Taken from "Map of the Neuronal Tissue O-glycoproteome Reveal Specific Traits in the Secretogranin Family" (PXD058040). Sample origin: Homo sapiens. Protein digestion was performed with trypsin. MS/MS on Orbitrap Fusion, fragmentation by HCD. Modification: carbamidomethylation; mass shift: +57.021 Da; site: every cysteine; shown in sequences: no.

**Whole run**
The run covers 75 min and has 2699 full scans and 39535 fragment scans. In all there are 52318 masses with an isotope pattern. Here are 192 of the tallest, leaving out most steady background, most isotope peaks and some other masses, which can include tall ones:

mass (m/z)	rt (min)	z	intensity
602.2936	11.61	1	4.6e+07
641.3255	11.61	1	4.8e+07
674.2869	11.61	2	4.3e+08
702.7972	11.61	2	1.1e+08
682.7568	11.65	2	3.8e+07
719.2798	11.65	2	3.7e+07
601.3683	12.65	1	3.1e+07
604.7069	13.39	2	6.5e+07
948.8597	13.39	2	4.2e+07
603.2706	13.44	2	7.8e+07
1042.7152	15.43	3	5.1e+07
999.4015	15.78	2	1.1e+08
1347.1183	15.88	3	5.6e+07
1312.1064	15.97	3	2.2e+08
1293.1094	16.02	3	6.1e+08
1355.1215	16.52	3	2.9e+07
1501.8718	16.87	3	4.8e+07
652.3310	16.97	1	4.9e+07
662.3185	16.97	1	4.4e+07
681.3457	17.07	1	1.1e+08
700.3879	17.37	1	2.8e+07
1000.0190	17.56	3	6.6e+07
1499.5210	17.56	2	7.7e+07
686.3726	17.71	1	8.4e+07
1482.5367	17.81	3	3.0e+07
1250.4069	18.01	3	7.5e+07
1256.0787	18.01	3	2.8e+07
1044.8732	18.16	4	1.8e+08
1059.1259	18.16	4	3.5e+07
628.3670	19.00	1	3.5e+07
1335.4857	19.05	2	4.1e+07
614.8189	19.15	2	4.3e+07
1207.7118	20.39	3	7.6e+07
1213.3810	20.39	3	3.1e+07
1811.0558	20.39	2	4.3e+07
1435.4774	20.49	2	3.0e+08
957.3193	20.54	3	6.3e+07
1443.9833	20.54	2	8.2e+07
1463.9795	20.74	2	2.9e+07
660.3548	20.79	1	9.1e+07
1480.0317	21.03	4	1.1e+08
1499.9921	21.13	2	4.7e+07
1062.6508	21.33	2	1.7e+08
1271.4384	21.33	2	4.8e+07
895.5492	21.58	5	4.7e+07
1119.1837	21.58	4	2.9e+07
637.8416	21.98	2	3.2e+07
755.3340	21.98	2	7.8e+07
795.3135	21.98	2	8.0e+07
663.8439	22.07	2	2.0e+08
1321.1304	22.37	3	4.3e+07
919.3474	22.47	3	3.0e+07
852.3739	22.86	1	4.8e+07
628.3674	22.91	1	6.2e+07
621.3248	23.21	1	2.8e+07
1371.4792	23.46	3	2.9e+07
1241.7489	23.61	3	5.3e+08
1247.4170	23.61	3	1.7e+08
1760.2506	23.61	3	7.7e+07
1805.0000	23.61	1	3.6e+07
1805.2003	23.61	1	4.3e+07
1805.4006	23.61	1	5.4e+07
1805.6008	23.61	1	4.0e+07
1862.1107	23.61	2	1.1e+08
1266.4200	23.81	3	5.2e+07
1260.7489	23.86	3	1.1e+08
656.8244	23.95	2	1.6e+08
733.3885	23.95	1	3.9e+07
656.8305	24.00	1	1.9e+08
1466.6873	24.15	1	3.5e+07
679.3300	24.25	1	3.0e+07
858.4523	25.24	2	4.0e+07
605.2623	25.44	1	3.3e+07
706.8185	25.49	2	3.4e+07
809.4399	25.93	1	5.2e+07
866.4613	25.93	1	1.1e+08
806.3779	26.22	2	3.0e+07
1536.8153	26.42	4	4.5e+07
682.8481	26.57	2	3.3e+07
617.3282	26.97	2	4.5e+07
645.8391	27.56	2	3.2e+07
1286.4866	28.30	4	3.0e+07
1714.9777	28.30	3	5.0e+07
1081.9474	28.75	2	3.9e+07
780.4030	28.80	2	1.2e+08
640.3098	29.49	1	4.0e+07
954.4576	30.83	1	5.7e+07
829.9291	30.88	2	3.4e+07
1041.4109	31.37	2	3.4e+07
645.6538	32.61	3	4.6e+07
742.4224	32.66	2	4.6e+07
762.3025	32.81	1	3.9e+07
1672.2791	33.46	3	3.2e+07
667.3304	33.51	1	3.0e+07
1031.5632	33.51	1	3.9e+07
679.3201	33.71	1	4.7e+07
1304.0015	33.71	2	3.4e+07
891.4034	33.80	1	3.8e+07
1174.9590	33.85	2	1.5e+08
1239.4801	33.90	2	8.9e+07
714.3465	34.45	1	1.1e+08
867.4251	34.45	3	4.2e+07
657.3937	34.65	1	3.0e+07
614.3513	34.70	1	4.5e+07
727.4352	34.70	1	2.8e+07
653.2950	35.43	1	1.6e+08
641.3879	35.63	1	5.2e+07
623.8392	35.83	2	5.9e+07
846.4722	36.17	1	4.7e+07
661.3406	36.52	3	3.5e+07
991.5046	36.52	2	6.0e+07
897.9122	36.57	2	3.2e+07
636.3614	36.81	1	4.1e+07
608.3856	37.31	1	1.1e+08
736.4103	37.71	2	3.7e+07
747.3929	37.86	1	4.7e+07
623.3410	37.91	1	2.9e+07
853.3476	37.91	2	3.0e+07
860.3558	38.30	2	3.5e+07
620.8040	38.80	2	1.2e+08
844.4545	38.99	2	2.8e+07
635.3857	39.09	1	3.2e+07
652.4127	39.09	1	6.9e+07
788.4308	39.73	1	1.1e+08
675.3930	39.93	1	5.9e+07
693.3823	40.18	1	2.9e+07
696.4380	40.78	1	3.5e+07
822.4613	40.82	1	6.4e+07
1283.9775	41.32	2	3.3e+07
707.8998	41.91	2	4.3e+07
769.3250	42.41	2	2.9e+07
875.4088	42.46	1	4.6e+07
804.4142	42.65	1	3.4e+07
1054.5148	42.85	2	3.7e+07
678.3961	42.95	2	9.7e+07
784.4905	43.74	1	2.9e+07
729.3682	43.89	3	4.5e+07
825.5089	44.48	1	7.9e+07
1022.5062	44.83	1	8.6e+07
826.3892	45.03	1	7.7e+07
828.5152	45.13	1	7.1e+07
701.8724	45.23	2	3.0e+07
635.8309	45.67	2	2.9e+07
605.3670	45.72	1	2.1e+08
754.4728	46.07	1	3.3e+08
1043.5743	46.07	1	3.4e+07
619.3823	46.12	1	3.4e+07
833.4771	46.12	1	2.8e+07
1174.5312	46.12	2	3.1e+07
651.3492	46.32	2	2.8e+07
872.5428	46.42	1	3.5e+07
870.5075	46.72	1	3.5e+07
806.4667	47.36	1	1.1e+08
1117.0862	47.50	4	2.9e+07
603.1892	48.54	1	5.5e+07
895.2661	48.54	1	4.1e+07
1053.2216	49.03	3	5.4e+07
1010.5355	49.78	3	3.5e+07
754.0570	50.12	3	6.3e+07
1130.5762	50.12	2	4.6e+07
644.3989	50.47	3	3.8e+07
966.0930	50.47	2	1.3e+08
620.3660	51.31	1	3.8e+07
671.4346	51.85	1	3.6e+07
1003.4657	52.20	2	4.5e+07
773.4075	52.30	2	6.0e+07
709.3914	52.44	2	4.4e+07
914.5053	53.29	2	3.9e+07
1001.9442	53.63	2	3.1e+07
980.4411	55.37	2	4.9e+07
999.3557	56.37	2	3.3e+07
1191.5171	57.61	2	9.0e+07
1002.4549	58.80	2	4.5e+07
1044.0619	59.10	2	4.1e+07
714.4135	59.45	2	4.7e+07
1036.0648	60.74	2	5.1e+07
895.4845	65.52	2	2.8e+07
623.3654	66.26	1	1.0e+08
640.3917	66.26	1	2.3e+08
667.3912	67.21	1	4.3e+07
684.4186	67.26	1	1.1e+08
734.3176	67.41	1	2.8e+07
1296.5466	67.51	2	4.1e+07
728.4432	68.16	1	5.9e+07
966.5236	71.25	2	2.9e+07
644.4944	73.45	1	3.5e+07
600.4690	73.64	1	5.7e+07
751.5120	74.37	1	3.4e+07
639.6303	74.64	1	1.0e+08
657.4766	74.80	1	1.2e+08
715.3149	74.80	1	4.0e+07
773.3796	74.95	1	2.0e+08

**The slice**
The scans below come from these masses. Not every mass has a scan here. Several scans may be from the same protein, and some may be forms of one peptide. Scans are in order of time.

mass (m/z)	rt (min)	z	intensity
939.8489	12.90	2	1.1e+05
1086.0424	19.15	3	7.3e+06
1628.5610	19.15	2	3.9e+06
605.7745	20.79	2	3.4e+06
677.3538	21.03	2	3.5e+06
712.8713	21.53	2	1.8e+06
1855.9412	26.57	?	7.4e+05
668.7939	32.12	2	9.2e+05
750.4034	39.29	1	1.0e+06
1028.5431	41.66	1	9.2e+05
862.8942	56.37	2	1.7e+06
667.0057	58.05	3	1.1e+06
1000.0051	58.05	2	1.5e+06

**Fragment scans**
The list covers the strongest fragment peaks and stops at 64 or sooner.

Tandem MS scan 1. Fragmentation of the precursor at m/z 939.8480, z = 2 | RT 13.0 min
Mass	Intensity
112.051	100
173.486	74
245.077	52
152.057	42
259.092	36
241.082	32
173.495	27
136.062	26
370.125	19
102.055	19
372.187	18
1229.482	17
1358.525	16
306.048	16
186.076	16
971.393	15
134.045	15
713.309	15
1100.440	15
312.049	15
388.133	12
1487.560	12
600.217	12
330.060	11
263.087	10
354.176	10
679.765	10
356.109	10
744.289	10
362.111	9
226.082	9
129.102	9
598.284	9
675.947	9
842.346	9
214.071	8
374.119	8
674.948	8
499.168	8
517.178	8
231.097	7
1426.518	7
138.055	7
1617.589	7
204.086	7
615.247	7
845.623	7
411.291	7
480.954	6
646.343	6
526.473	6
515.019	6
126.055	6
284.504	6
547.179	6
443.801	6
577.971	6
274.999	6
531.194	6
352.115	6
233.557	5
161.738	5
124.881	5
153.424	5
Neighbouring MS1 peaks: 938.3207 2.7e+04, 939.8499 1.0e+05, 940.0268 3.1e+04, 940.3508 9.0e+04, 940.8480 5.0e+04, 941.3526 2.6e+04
Possible identities:
- KNEPEDEEEEEEEED, probability 99%
From: High mobility group protein B2 (HMGB2, P26583)
Peak annotations:
245.077	y2-H2O
370.125	int. EEE-H2O
102.055	immonium E
372.187	b3
1229.482	b10
1358.525	b11
971.393	b8
134.045	y1
713.309	b6
1100.440	b9
388.133	int. EEE
1487.560	b12
600.217	int. PEDEE
263.087	y2
354.176	b3-H2O
679.765	b11²⁺
744.289	b12²⁺
598.284	b5
842.346	b7
374.119	y3-H2O
517.178	int. EEEE
615.247	b10²⁺

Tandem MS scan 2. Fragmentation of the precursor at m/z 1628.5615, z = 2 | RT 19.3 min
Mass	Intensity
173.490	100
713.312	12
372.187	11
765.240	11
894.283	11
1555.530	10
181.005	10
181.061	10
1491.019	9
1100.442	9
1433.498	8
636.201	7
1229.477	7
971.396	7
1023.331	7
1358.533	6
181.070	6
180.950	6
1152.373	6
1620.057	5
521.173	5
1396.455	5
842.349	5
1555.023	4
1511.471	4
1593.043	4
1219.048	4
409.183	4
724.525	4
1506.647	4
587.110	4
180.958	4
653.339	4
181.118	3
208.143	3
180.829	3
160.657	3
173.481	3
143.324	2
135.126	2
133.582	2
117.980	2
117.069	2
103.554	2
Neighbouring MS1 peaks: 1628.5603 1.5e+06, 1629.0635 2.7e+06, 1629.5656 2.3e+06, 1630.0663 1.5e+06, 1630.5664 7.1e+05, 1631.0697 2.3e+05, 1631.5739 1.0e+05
Against scan 1, the neutral mass is about 1377.43 Da heavier. Recurring here: that scan's b3, b6, b7, b8, b9, b10 and b11. Moved by the same mass: that scan's y1 to 1511.471 (y12 here).
Possible identities:
- KNEPEDEEEEEEEEDEDEEEEDEDEE, probability 99%
From: High mobility group protein B2 (HMGB2, P26583)
Peak annotations:
713.312	b6
372.187	b3
765.240	y6
894.283	y7
1555.530	b25²⁺ M+1
1100.442	b9
636.201	y5
1229.477	b10
971.396	b8
1023.331	y8
1358.533	b11
1152.373	y9
1620.057	parent-NH3²⁺
521.173	y4
1396.455	y11
842.349	b7
1555.023	b25²⁺
1511.471	y12

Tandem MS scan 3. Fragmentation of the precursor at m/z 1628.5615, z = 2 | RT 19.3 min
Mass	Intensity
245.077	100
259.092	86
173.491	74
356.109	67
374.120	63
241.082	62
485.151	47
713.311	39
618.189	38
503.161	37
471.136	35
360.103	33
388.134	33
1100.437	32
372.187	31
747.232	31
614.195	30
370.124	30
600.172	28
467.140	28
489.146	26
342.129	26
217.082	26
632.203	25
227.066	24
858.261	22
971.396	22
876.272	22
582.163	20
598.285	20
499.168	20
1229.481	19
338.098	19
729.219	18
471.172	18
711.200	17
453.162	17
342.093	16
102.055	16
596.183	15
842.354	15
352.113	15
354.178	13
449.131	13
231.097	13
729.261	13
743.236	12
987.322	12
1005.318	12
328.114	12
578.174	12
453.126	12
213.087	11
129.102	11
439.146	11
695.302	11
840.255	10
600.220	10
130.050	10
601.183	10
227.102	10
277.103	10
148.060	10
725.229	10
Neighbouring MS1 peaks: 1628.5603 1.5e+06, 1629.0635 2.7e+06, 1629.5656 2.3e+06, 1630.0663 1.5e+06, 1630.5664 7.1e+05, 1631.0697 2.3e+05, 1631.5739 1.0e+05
The same precursor as scan 2 and at about the same time. Recurring here: that scan's b3, b6, b7, b8, b9 and b10.
Possible identities:
- KNEPEDEEEEEEEEDEDEEEEDEDEE, probability 90%
From: High mobility group protein B2 (HMGB2, P26583)
Peak annotations:
259.092	y2-H2O
374.120	y3-H2O
713.311	b6
618.189	y5-H2O
503.161	y4-H2O
360.103	int. DED
388.134	int. EEE
1100.437	b9
372.187	b3
747.232	y6-H2O
370.124	int. EEE-H2O
489.146	int. EDED
342.129	int. PED
971.396	b8
876.272	y7-H2O
598.285	b5
1229.481	b10
471.172	int. EPED
342.093	int. DED-H2O
102.055	immonium E
842.354	b7
354.178	b3-H2O
729.261	int. PEDEEE
1005.318	y8-H2O
695.302	b6-H2O
130.050	y1-H2O
277.103	y2
148.060	y1

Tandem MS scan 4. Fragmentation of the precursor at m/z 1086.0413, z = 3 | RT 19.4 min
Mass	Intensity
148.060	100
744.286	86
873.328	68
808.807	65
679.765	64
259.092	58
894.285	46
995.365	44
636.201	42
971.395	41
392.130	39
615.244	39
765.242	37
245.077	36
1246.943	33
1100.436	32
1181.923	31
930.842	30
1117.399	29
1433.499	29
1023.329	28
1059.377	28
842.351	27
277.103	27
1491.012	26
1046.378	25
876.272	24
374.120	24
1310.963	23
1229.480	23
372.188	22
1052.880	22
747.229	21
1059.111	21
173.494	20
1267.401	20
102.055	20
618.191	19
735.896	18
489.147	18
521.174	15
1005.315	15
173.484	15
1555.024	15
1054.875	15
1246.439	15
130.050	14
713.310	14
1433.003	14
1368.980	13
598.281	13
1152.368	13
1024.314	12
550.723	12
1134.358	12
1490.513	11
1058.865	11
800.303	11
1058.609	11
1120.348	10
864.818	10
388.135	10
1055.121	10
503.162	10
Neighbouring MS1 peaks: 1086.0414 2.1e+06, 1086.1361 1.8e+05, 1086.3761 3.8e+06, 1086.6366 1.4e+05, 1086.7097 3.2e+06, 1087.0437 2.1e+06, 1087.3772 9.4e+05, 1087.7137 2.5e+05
Same neutral mass as scan 2, in a different charge state and at about the same time. Shared peaks include that scan's b10, b25²⁺, y4, y5, y6, y7, y8 and y9.
Possible identities:
- KNEPEDEEEEEEEEDEDEEEEDEDEE, probability 99%
From: High mobility group protein B2 (HMGB2, P26583)
Peak annotations:
148.060	y1
744.286	b12²⁺
873.328	b14²⁺
808.807	b13²⁺
679.765	b11²⁺
259.092	y2-H2O
894.285	y7
995.365	b16²⁺
636.201	y5
971.395	b8
392.130	y3
615.244	b10²⁺
765.242	y6
245.077	int. ED
1246.943	b20²⁺ M+1
1100.436	b9
1181.923	b19²⁺
930.842	b15²⁺
1117.399	b18²⁺
1433.499	b23²⁺ M+1
1023.329	y8
842.351	b7
277.103	y2
1491.012	b24²⁺ M+1
876.272	y7-H2O
374.120	y3-H2O
1310.963	b21²⁺
1229.480	b10
372.188	b3
1052.880	b17²⁺
747.229	y6-H2O
1267.401	y10
102.055	immonium E
618.191	y5-H2O
489.147	int. EDED
521.174	y4
1005.315	y8-H2O
1555.024	b25²⁺
1246.439	b20²⁺
130.050	y1-H2O
713.310	b6
1433.003	b23²⁺
598.281	b5
1152.368	y9
550.723	b9²⁺
1134.358	y9-H2O
1490.513	b24²⁺
864.818	b14-NH3²⁺
388.135	int. EEE
503.162	y4-H2O

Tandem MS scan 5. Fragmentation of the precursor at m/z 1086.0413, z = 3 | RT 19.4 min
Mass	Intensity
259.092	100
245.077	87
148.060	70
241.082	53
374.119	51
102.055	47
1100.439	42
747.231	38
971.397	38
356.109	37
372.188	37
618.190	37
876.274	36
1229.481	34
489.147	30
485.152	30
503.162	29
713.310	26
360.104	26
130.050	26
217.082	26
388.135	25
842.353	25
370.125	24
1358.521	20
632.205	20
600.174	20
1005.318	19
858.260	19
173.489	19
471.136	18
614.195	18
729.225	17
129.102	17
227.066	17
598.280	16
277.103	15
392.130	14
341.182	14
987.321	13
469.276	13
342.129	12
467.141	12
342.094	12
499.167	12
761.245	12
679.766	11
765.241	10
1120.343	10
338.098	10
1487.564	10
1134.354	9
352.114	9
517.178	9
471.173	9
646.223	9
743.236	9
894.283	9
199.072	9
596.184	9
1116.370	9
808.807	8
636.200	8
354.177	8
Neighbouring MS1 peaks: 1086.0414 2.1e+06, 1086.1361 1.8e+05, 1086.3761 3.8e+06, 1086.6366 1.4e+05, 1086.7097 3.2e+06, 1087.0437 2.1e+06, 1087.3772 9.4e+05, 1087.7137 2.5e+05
Same precursor as scan 4 and at about the same time. Recurring here: scan 4's b11²⁺, b13²⁺, y1, y2, y3, y5, y6 and y7.
Possible identities:
- KNEPEDEEEEEEEEDEDEEEEDEDEE, probability 99%
From: High mobility group protein B2 (HMGB2, P26583)
Peak annotations:
259.092	y2-H2O
245.077	int. ED
148.060	y1
374.119	y3-H2O
102.055	immonium E
1100.439	b9
747.231	y6-H2O
971.397	b8
372.188	b3
618.190	y5-H2O
876.274	y7-H2O
1229.481	b10
489.147	int. EDED
503.162	y4-H2O
713.310	b6
360.104	int. DED
130.050	y1-H2O
217.082	int. ED-CO
388.135	int. EEE
842.353	b7
370.125	int. EEE-H2O
1358.521	b11
1005.318	y8-H2O
227.066	int. ED-H2O
598.280	b5
277.103	y2
392.130	y3
342.129	int. PED
342.094	int. DED-H2O
679.766	b11²⁺
765.241	y6
1487.564	b12
1134.354	y9-H2O
517.178	int. EEEE
471.173	int. EPED
894.283	y7
808.807	b13²⁺
636.200	y5
354.177	b3-H2O

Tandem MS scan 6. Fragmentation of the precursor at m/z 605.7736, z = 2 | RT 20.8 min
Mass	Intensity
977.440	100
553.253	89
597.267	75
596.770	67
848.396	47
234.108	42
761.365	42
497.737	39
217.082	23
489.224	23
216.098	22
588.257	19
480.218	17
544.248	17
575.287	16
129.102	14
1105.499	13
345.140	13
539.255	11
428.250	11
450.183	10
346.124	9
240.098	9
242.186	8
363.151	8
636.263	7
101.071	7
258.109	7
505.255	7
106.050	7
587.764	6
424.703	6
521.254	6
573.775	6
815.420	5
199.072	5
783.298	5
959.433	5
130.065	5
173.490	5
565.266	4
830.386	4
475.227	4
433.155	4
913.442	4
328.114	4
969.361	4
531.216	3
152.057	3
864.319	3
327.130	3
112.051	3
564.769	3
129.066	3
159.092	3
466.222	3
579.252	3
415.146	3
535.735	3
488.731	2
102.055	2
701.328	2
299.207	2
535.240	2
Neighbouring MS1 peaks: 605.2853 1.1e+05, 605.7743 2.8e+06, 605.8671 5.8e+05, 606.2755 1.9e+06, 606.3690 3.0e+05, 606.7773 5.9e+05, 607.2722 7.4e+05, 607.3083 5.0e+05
Possible identities:
- KLGEM(+15.99)WSEQS, probability 99%
From: High mobility group protein B2 (HMGB2, P26583)
Peak annotations:
977.440	b8
553.253	b9²⁺
597.267	parent-NH3²⁺
596.770	parent-H2O²⁺
848.396	b7
234.108	y2
761.365	b6
217.082	y2-NH3
489.224	b8²⁺
216.098	y2-H2O
480.218	b8-H2O²⁺
544.248	b9-H2O²⁺
575.287	b5
1105.499	b9
345.140	y3-H2O
428.250	b4
450.183	y4
346.124	y3-NH3
240.098	int. EQ-H2O
242.186	b2
363.151	y3
636.263	y5
101.071	immonium Q
258.109	int. EQ
106.050	y1
424.703	b7²⁺
573.775	parent-CH4SO²⁺
783.298	y6
959.433	b8-H2O
830.386	b7-H2O
433.155	y4-NH3
913.442	b8-CH4SO
969.361	y8
159.092	immonium W
102.055	immonium E
299.207	b3

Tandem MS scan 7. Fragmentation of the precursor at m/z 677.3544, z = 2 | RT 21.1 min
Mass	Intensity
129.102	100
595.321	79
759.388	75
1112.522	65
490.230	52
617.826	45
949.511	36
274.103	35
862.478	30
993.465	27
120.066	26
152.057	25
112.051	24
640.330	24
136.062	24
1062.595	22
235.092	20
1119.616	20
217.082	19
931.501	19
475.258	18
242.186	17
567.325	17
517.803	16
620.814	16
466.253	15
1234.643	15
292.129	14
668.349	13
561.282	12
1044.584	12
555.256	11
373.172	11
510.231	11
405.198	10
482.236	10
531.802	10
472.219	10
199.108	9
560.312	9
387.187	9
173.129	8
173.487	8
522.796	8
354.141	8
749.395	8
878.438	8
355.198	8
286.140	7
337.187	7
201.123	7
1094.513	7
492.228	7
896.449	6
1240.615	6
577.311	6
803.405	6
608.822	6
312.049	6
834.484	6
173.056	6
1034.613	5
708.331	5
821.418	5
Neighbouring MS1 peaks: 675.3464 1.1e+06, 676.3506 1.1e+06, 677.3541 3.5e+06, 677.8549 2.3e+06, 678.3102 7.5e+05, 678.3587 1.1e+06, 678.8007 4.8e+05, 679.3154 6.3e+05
Possible identities:
- IKSEHPGLSIGDT, probability 99%
From: High mobility group protein B2 (HMGB2, P26583)
Peak annotations:
595.321	b5
759.388	y8
1112.522	y11
617.826	b12²⁺
949.511	b9
274.103	y3-H2O
862.478	b8
120.066	y1
1062.595	b10
235.092	y2
1119.616	b11
217.082	y2-H2O
931.501	b9-H2O
475.258	b9²⁺
242.186	b2
567.325	a5
620.814	y12²⁺
466.253	b9-H2O²⁺
1234.643	b12
668.349	parent-H2O²⁺
1044.584	b10-H2O
373.172	int. SIGD
405.198	y4
482.236	int. KSEH
531.802	b10²⁺
560.312	b11²⁺
387.187	y4-H2O
173.129	int. LS-CO
522.796	b10-H2O²⁺
354.141	int. SEH
749.395	b7
878.438	y9-H2O
355.198	int. PGLS
286.140	int. IGD
201.123	int. LS
1094.513	y11-H2O
492.228	y5
896.449	y9
1240.615	y12
577.311	b5-H2O
608.822	b12-H2O²⁺
834.484	a8
173.056	int. GD

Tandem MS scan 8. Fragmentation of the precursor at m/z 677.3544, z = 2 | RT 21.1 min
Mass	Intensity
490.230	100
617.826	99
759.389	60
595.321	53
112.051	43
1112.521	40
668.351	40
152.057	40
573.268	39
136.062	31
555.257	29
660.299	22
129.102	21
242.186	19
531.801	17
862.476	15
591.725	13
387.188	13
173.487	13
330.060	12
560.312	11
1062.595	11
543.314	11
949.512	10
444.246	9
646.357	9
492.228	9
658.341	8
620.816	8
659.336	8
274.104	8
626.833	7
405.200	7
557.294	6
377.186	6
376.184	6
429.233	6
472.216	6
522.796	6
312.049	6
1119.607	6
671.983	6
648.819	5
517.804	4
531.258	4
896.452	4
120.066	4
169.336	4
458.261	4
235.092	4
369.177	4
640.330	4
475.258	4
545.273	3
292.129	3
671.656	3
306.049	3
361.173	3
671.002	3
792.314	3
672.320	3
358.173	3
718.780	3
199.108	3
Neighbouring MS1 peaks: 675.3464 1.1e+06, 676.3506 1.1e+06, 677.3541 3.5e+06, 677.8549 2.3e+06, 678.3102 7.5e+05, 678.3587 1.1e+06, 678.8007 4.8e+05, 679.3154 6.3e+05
The same precursor as scan 7 and at about the same time. Shared peaks include that scan's y1, y2, y4, y5, y8, y9, y11 and y12²⁺.
Possible identities:
- IKSEHPGLSIGDT, probability 99%
From: High mobility group protein B2 (HMGB2, P26583)
Peak annotations:
617.826	b12²⁺
759.389	y8
595.321	b5
1112.521	y11
668.351	parent-H2O²⁺
242.186	b2
531.801	b10²⁺
862.476	b8
387.188	y4-H2O
560.312	b11²⁺
1062.595	b10
949.512	b9
492.228	y5
620.816	y12²⁺
274.104	y3-H2O
405.200	y4
522.796	b10-H2O²⁺
1119.607	b11
896.452	y9
120.066	y1
458.261	b4
235.092	y2
475.258	b9²⁺

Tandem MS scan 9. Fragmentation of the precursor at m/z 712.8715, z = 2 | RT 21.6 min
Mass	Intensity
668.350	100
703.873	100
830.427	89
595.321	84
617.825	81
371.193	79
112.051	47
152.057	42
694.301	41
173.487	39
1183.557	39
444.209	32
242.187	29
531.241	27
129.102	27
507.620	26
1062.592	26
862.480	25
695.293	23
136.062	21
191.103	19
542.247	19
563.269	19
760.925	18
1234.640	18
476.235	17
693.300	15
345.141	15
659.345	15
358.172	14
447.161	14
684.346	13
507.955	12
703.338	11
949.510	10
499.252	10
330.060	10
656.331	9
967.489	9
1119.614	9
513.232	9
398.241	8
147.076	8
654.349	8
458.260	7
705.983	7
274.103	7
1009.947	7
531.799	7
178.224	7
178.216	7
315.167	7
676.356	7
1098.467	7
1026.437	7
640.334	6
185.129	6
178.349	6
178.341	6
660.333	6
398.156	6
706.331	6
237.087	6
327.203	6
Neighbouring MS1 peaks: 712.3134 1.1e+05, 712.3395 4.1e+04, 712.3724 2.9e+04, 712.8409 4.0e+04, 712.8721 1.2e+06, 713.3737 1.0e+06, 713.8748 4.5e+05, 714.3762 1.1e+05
Compared with scan 7, this peptide measures about 71.03 Da heavier. Recurring here: scan 7's b5, b8, b9, b10, b10²⁺, b11, b12 and b12²⁺. Moved by the same mass: scan 7's y1 to 191.103 (y2 here), y4 to 476.235 (y5 here), y5 to 563.269 (y6 here), y8 to 830.427 (y9 here), y9 to 967.489 (y10 here).
Possible identities:
- IKSEHPGLSIGDTA, probability 99%
From: High mobility group protein B2 (HMGB2, P26583)
Peak annotations:
668.350	b13²⁺
703.873	parent-H2O²⁺
830.427	y9
595.321	b5
617.825	b12²⁺
1183.557	y12
242.187	b2
1062.592	b10
862.480	b8
191.103	y2
563.269	y6
1234.640	b12
476.235	y5
345.141	y4-H2O
659.345	b13-H2O²⁺
949.510	b9
656.331	y13²⁺
967.489	y10
1119.614	b11
458.260	b4
274.103	int. GDT
531.799	b10²⁺
676.356	y7

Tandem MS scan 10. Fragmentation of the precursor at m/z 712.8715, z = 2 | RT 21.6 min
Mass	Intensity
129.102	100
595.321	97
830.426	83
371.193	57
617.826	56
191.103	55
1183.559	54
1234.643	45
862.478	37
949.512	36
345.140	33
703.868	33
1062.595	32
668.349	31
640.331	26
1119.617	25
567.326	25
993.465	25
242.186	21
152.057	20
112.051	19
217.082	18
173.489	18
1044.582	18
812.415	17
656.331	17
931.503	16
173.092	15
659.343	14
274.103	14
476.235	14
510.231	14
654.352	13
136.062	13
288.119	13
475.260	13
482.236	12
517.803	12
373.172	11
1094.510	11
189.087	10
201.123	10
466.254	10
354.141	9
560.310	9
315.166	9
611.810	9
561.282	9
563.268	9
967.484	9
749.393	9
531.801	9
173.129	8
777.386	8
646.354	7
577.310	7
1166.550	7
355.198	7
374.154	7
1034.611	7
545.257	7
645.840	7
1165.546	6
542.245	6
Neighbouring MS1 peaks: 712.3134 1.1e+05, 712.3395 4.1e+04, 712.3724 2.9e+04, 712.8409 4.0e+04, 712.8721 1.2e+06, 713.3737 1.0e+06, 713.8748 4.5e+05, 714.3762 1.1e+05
The same precursor as scan 9 and at about the same time. Shared peaks include that scan's b13²⁺, y2, y5, y6, y9, y10, y12 and y13²⁺.
Possible identities:
- IKSEHPGLSIGDTA, probability 99%
From: High mobility group protein B2 (HMGB2, P26583)
Peak annotations:
595.321	b5
830.426	y9
617.826	b12²⁺
191.103	y2
1183.559	y12
1234.643	b12
862.478	b8
949.512	b9
345.140	y4-H2O
703.868	parent-H2O²⁺
1062.595	b10
668.349	b13²⁺
1119.617	b11
567.326	a5
242.186	b2
217.082	int. SE
1044.582	b10-H2O
812.415	y9-H2O
656.331	y13²⁺
931.503	b9-H2O
173.092	y2-H2O
659.343	b13-H2O²⁺
274.103	int. GDT
476.235	y5
288.119	y3-H2O
475.260	b9²⁺
482.236	int. KSEH
373.172	int. SIGD
189.087	int. SE-CO
201.123	int. LS
466.254	b9-H2O²⁺
354.141	int. SEH
560.310	b11²⁺
563.268	y6
967.484	y10
749.393	b7
531.801	b10²⁺
173.129	int. LS-CO
577.310	b5-H2O
1166.550	y12-H2O M+1
355.198	int. PGLS
545.257	y6-H2O
1165.546	y12-H2O

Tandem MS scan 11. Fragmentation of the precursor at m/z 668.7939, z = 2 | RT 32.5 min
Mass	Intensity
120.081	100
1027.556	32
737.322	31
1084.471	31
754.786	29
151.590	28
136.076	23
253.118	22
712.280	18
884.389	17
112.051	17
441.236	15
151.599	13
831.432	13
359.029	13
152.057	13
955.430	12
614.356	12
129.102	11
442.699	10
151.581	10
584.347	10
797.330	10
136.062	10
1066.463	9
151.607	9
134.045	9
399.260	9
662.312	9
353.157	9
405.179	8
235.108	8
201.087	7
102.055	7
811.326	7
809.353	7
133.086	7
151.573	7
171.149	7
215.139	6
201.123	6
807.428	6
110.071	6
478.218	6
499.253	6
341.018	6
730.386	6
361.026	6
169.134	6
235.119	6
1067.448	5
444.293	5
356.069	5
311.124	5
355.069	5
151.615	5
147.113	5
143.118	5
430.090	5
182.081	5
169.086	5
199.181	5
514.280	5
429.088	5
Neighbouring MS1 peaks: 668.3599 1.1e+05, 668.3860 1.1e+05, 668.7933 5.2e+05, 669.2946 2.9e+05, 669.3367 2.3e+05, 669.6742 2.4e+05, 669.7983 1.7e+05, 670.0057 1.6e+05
Possible identities:
- HPDSSVNFAEFS, probability 75%
From: High mobility group protein B2 (HMGB2, P26583), if the peptide is right
Peak annotations:
120.081	immonium F
737.322	b7
1084.471	b10
253.118	y2
884.389	b8
955.430	b9
442.699	b8²⁺
1066.463	b10-H2O
235.108	y2-H2O
102.055	immonium E
110.071	immonium H
478.218	b9²⁺
235.119	b2
1067.448	b10-NH3

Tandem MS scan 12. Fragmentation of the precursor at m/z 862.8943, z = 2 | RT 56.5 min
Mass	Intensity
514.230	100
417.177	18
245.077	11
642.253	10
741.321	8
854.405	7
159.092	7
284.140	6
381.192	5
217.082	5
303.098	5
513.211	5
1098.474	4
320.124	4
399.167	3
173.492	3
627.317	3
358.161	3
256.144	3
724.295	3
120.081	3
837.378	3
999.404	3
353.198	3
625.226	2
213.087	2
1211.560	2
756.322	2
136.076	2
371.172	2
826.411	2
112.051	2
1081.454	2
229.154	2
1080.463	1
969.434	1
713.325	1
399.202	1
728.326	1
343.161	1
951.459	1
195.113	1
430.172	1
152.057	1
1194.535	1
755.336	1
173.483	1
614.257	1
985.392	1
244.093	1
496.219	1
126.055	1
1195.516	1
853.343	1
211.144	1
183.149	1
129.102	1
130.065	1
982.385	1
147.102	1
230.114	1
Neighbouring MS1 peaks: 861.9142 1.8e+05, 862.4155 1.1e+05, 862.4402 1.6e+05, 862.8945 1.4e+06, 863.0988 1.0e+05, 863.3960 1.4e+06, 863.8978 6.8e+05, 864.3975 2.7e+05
Possible identities:
- DELPDWNEVLPPWD, probability 99%
From: Neurosecretory protein VGF (VGF, O15240)
Peak annotations:
514.230	y4
417.177	y3
245.077	b2
642.253	int. PDWNE
741.321	int. PDWNEV
159.092	immonium W
284.140	int. PW
381.192	int. PPW
217.082	a2
513.211	int. PDWN
1098.474	b9
320.124	y2
399.167	y3-H2O
627.317	y5
358.161	b3
256.144	int. PW-CO
999.404	b8
213.087	int. PD
1211.560	b10
756.322	b6
1081.454	b9-NH3
1080.463	b9-H2O
728.326	a6
343.161	int. NEV
951.459	y8-H2O
195.113	int. PP
430.172	int. WNE
1194.535	b10-NH3
244.093	int. NE
496.219	y4-H2O
853.343	b7-NH3
211.144	int. LP
183.149	int. LP-CO
982.385	b8-NH3

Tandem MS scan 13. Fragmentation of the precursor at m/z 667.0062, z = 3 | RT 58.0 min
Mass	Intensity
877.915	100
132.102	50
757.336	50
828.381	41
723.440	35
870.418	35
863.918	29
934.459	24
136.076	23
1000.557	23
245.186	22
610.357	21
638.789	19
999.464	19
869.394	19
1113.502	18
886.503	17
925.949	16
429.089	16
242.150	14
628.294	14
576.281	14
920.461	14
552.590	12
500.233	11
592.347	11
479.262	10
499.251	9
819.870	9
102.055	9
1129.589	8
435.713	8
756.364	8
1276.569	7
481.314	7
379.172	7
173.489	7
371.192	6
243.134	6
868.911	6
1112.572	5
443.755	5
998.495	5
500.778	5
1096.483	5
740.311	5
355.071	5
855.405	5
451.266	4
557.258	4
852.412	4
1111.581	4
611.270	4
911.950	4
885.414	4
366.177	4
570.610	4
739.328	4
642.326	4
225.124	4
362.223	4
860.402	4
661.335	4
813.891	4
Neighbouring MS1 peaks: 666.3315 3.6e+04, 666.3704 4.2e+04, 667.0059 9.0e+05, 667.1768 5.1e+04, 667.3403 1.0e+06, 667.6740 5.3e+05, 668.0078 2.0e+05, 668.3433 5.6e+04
Possible identities:
- LQEQEELENYIEHVLL, probability 99%
From: Neurosecretory protein VGF (VGF, O15240)
Peak annotations:
877.915	b14²⁺
132.102	y1
757.336	b6
828.381	b13²⁺
723.440	y6
870.418	b7
934.459	b15²⁺
136.076	immonium Y
245.186	y2
610.357	y5
999.464	b8
869.394	b14-NH3²⁺
1113.502	b9
886.503	y7
925.949	b15-NH3²⁺
242.150	b2
628.294	b5
500.233	int. QEEL
592.347	y5-H2O
479.262	int. IEHV
499.251	b4
819.870	b13-NH3²⁺
102.055	immonium E
1129.589	y9
1276.569	b10
481.314	y4
371.192	b3
243.134	int. EL
868.911	b14-H2O²⁺
1112.572	y9-NH3
443.755	y7²⁺
500.778	y8²⁺
1096.483	b9-NH3
740.311	b6-NH3
852.412	b7-H2O
1111.581	y9-H2O
611.270	b5-NH3
366.177	int. EHV
739.328	b6-H2O
225.124	b2-NH3
362.223	y6²⁺
661.335	parent-NH3³⁺

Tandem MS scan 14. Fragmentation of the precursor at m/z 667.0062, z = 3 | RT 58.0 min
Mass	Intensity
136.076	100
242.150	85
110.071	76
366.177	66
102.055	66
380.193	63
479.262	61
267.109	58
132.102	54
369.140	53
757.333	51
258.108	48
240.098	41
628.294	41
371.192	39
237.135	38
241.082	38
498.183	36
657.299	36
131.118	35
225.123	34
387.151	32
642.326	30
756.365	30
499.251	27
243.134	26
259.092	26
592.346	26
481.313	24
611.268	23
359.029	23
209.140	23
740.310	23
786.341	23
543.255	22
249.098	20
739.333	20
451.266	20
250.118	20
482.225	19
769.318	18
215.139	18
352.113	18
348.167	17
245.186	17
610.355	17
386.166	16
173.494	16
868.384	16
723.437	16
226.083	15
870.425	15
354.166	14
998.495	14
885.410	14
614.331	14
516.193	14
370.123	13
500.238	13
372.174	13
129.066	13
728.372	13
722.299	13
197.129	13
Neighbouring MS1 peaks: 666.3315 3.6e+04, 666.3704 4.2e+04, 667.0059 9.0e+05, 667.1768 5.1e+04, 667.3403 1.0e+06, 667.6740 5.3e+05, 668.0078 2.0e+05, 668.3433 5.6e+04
The same precursor as scan 13 and at about the same time. Shared peaks include scan 13's b5, b6, b7, y1, y2, y4, y5 and y6.
Possible identities:
- LQEQEELENYIEHVLL, probability 99%
From: Neurosecretory protein VGF (VGF, O15240)
Peak annotations:
136.076	immonium Y
242.150	b2
110.071	immonium H
366.177	int. EHV
102.055	immonium E
380.193	int. IEH
479.262	int. IEHV
132.102	y1
369.140	int. EQE-H2O
757.333	b6
628.294	b5
371.192	b3
225.123	b2-NH3
387.151	int. EQE
499.251	b4
592.346	y5-H2O
481.313	y4
611.268	b5-NH3
740.310	b6-NH3
543.255	int. YIEH
739.333	b6-H2O
482.225	b4-NH3
348.167	int. EHV-H2O
245.186	y2
610.355	y5
386.166	int. QEQ
723.437	y6
870.425	b7
354.166	b3-NH3
516.193	int. EQEE
500.238	int. QEEL
372.174	int. EEL

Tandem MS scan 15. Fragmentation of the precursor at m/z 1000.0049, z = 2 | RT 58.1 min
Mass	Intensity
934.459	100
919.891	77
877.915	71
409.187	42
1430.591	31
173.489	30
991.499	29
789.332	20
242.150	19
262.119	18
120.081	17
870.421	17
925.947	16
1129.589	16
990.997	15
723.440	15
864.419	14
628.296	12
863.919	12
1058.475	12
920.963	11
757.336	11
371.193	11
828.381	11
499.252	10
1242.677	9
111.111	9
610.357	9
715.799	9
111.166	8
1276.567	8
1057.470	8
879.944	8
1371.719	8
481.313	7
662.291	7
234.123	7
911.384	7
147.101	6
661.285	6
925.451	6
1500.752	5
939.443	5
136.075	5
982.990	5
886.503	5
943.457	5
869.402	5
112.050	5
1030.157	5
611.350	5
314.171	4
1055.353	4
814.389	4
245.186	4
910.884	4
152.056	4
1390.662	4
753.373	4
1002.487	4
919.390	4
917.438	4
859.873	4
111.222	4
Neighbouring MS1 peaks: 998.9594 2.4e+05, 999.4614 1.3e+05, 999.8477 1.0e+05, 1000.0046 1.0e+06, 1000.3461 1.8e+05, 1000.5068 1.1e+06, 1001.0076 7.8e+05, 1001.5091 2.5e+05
Same neutral mass as scan 13, at another charge and at about the same time. Shared peaks include scan 13's b14²⁺, b15²⁺, y2, y4, y5, y6, y7 and y9.
Possible identities:
- LQEQEELENYIEHVLL, probability 99%
From: Neurosecretory protein VGF (VGF, O15240)
Peak annotations:
934.459	b15²⁺
877.915	b14²⁺
991.499	parent-NH3²⁺
242.150	b2
870.421	b7
925.947	b15-NH3²⁺
1129.589	y9
990.997	parent-H2O²⁺
723.440	y6
628.296	b5
757.336	b6
371.193	b3
828.381	b13²⁺
499.252	b4
1242.677	y10
610.357	y5
1276.567	b10
1371.719	y11
481.313	y4
925.451	b15-H2O²⁺
1500.752	y12
136.075	immonium Y
886.503	y7
943.457	y15²⁺
869.402	b14-NH3²⁺
245.186	y2

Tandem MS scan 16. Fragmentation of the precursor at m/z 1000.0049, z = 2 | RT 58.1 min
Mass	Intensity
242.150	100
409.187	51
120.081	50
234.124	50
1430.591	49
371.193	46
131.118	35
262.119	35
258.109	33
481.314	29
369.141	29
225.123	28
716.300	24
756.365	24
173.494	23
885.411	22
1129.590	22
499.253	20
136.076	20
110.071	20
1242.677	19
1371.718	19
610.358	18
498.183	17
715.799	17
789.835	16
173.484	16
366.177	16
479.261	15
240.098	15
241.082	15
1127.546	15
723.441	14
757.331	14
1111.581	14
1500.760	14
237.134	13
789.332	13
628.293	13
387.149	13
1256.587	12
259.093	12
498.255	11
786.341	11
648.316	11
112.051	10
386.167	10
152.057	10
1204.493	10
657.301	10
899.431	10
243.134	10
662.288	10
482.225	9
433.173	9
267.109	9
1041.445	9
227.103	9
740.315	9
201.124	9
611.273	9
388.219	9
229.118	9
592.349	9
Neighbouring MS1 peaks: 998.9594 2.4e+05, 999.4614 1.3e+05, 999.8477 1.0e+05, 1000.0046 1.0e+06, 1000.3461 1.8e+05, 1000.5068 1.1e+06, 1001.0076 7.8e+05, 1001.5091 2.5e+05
The same precursor as scan 15 and at about the same time. Recurring here: scan 15's b6, y4, y5, y6, y9, y10, y11 and y12.
Possible identities:
- LQEQEELENYIEHVLL, probability 99%
From: Neurosecretory protein VGF (VGF, O15240)
Peak annotations:
242.150	b2
371.193	b3
481.314	y4
369.141	int. EQE-H2O
225.123	b2-NH3
1129.590	y9
499.253	b4
136.076	immonium Y
110.071	immonium H
1242.677	y10
1371.718	y11
610.358	y5
366.177	int. EHV
479.261	int. IEHV
723.441	y6
757.331	b6
1111.581	y9-H2O
1500.760	y12
628.293	b5
387.149	int. EQE
386.167	int. QEQ
482.225	b4-NH3
740.315	b6-NH3
611.273	b5-NH3
592.349	y5-H2O

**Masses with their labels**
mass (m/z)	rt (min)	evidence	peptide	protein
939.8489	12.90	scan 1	KNEPEDEEEEEEEED	HMGB2
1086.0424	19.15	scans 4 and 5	KNEPEDEEEEEEEEDEDEEEEDEDEE	HMGB2
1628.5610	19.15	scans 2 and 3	KNEPEDEEEEEEEEDEDEEEEDEDEE	HMGB2
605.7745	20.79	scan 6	KLGEM(+15.99)WSEQS	HMGB2
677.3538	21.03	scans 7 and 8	IKSEHPGLSIGDT	HMGB2
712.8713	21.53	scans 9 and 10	IKSEHPGLSIGDTA	HMGB2
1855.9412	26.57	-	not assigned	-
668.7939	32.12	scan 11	HPDSSVNFAEFS (uncertain)	HMGB2, if the peptide is right
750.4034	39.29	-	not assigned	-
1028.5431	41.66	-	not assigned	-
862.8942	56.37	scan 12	DELPDWNEVLPPWD	VGF
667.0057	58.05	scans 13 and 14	LQEQEELENYIEHVLL	VGF
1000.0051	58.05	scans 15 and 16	LQEQEELENYIEHVLL	VGF

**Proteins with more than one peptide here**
- Scans 1, 2, 3, 4, 5, 6, 7, 8, 9 and 10: 5 peptides of High mobility group protein B2 (HMGB2, P26583). These scans cover residues 113-126, 128-137 and 184-209 of its 209 residues. Scan 11 may belong here too.
- Scans 12, 13, 14, 15 and 16: 2 peptides of Neurosecretory protein VGF (VGF, O15240). These scans cover residues 518-531 and 597-612 of its 615 residues.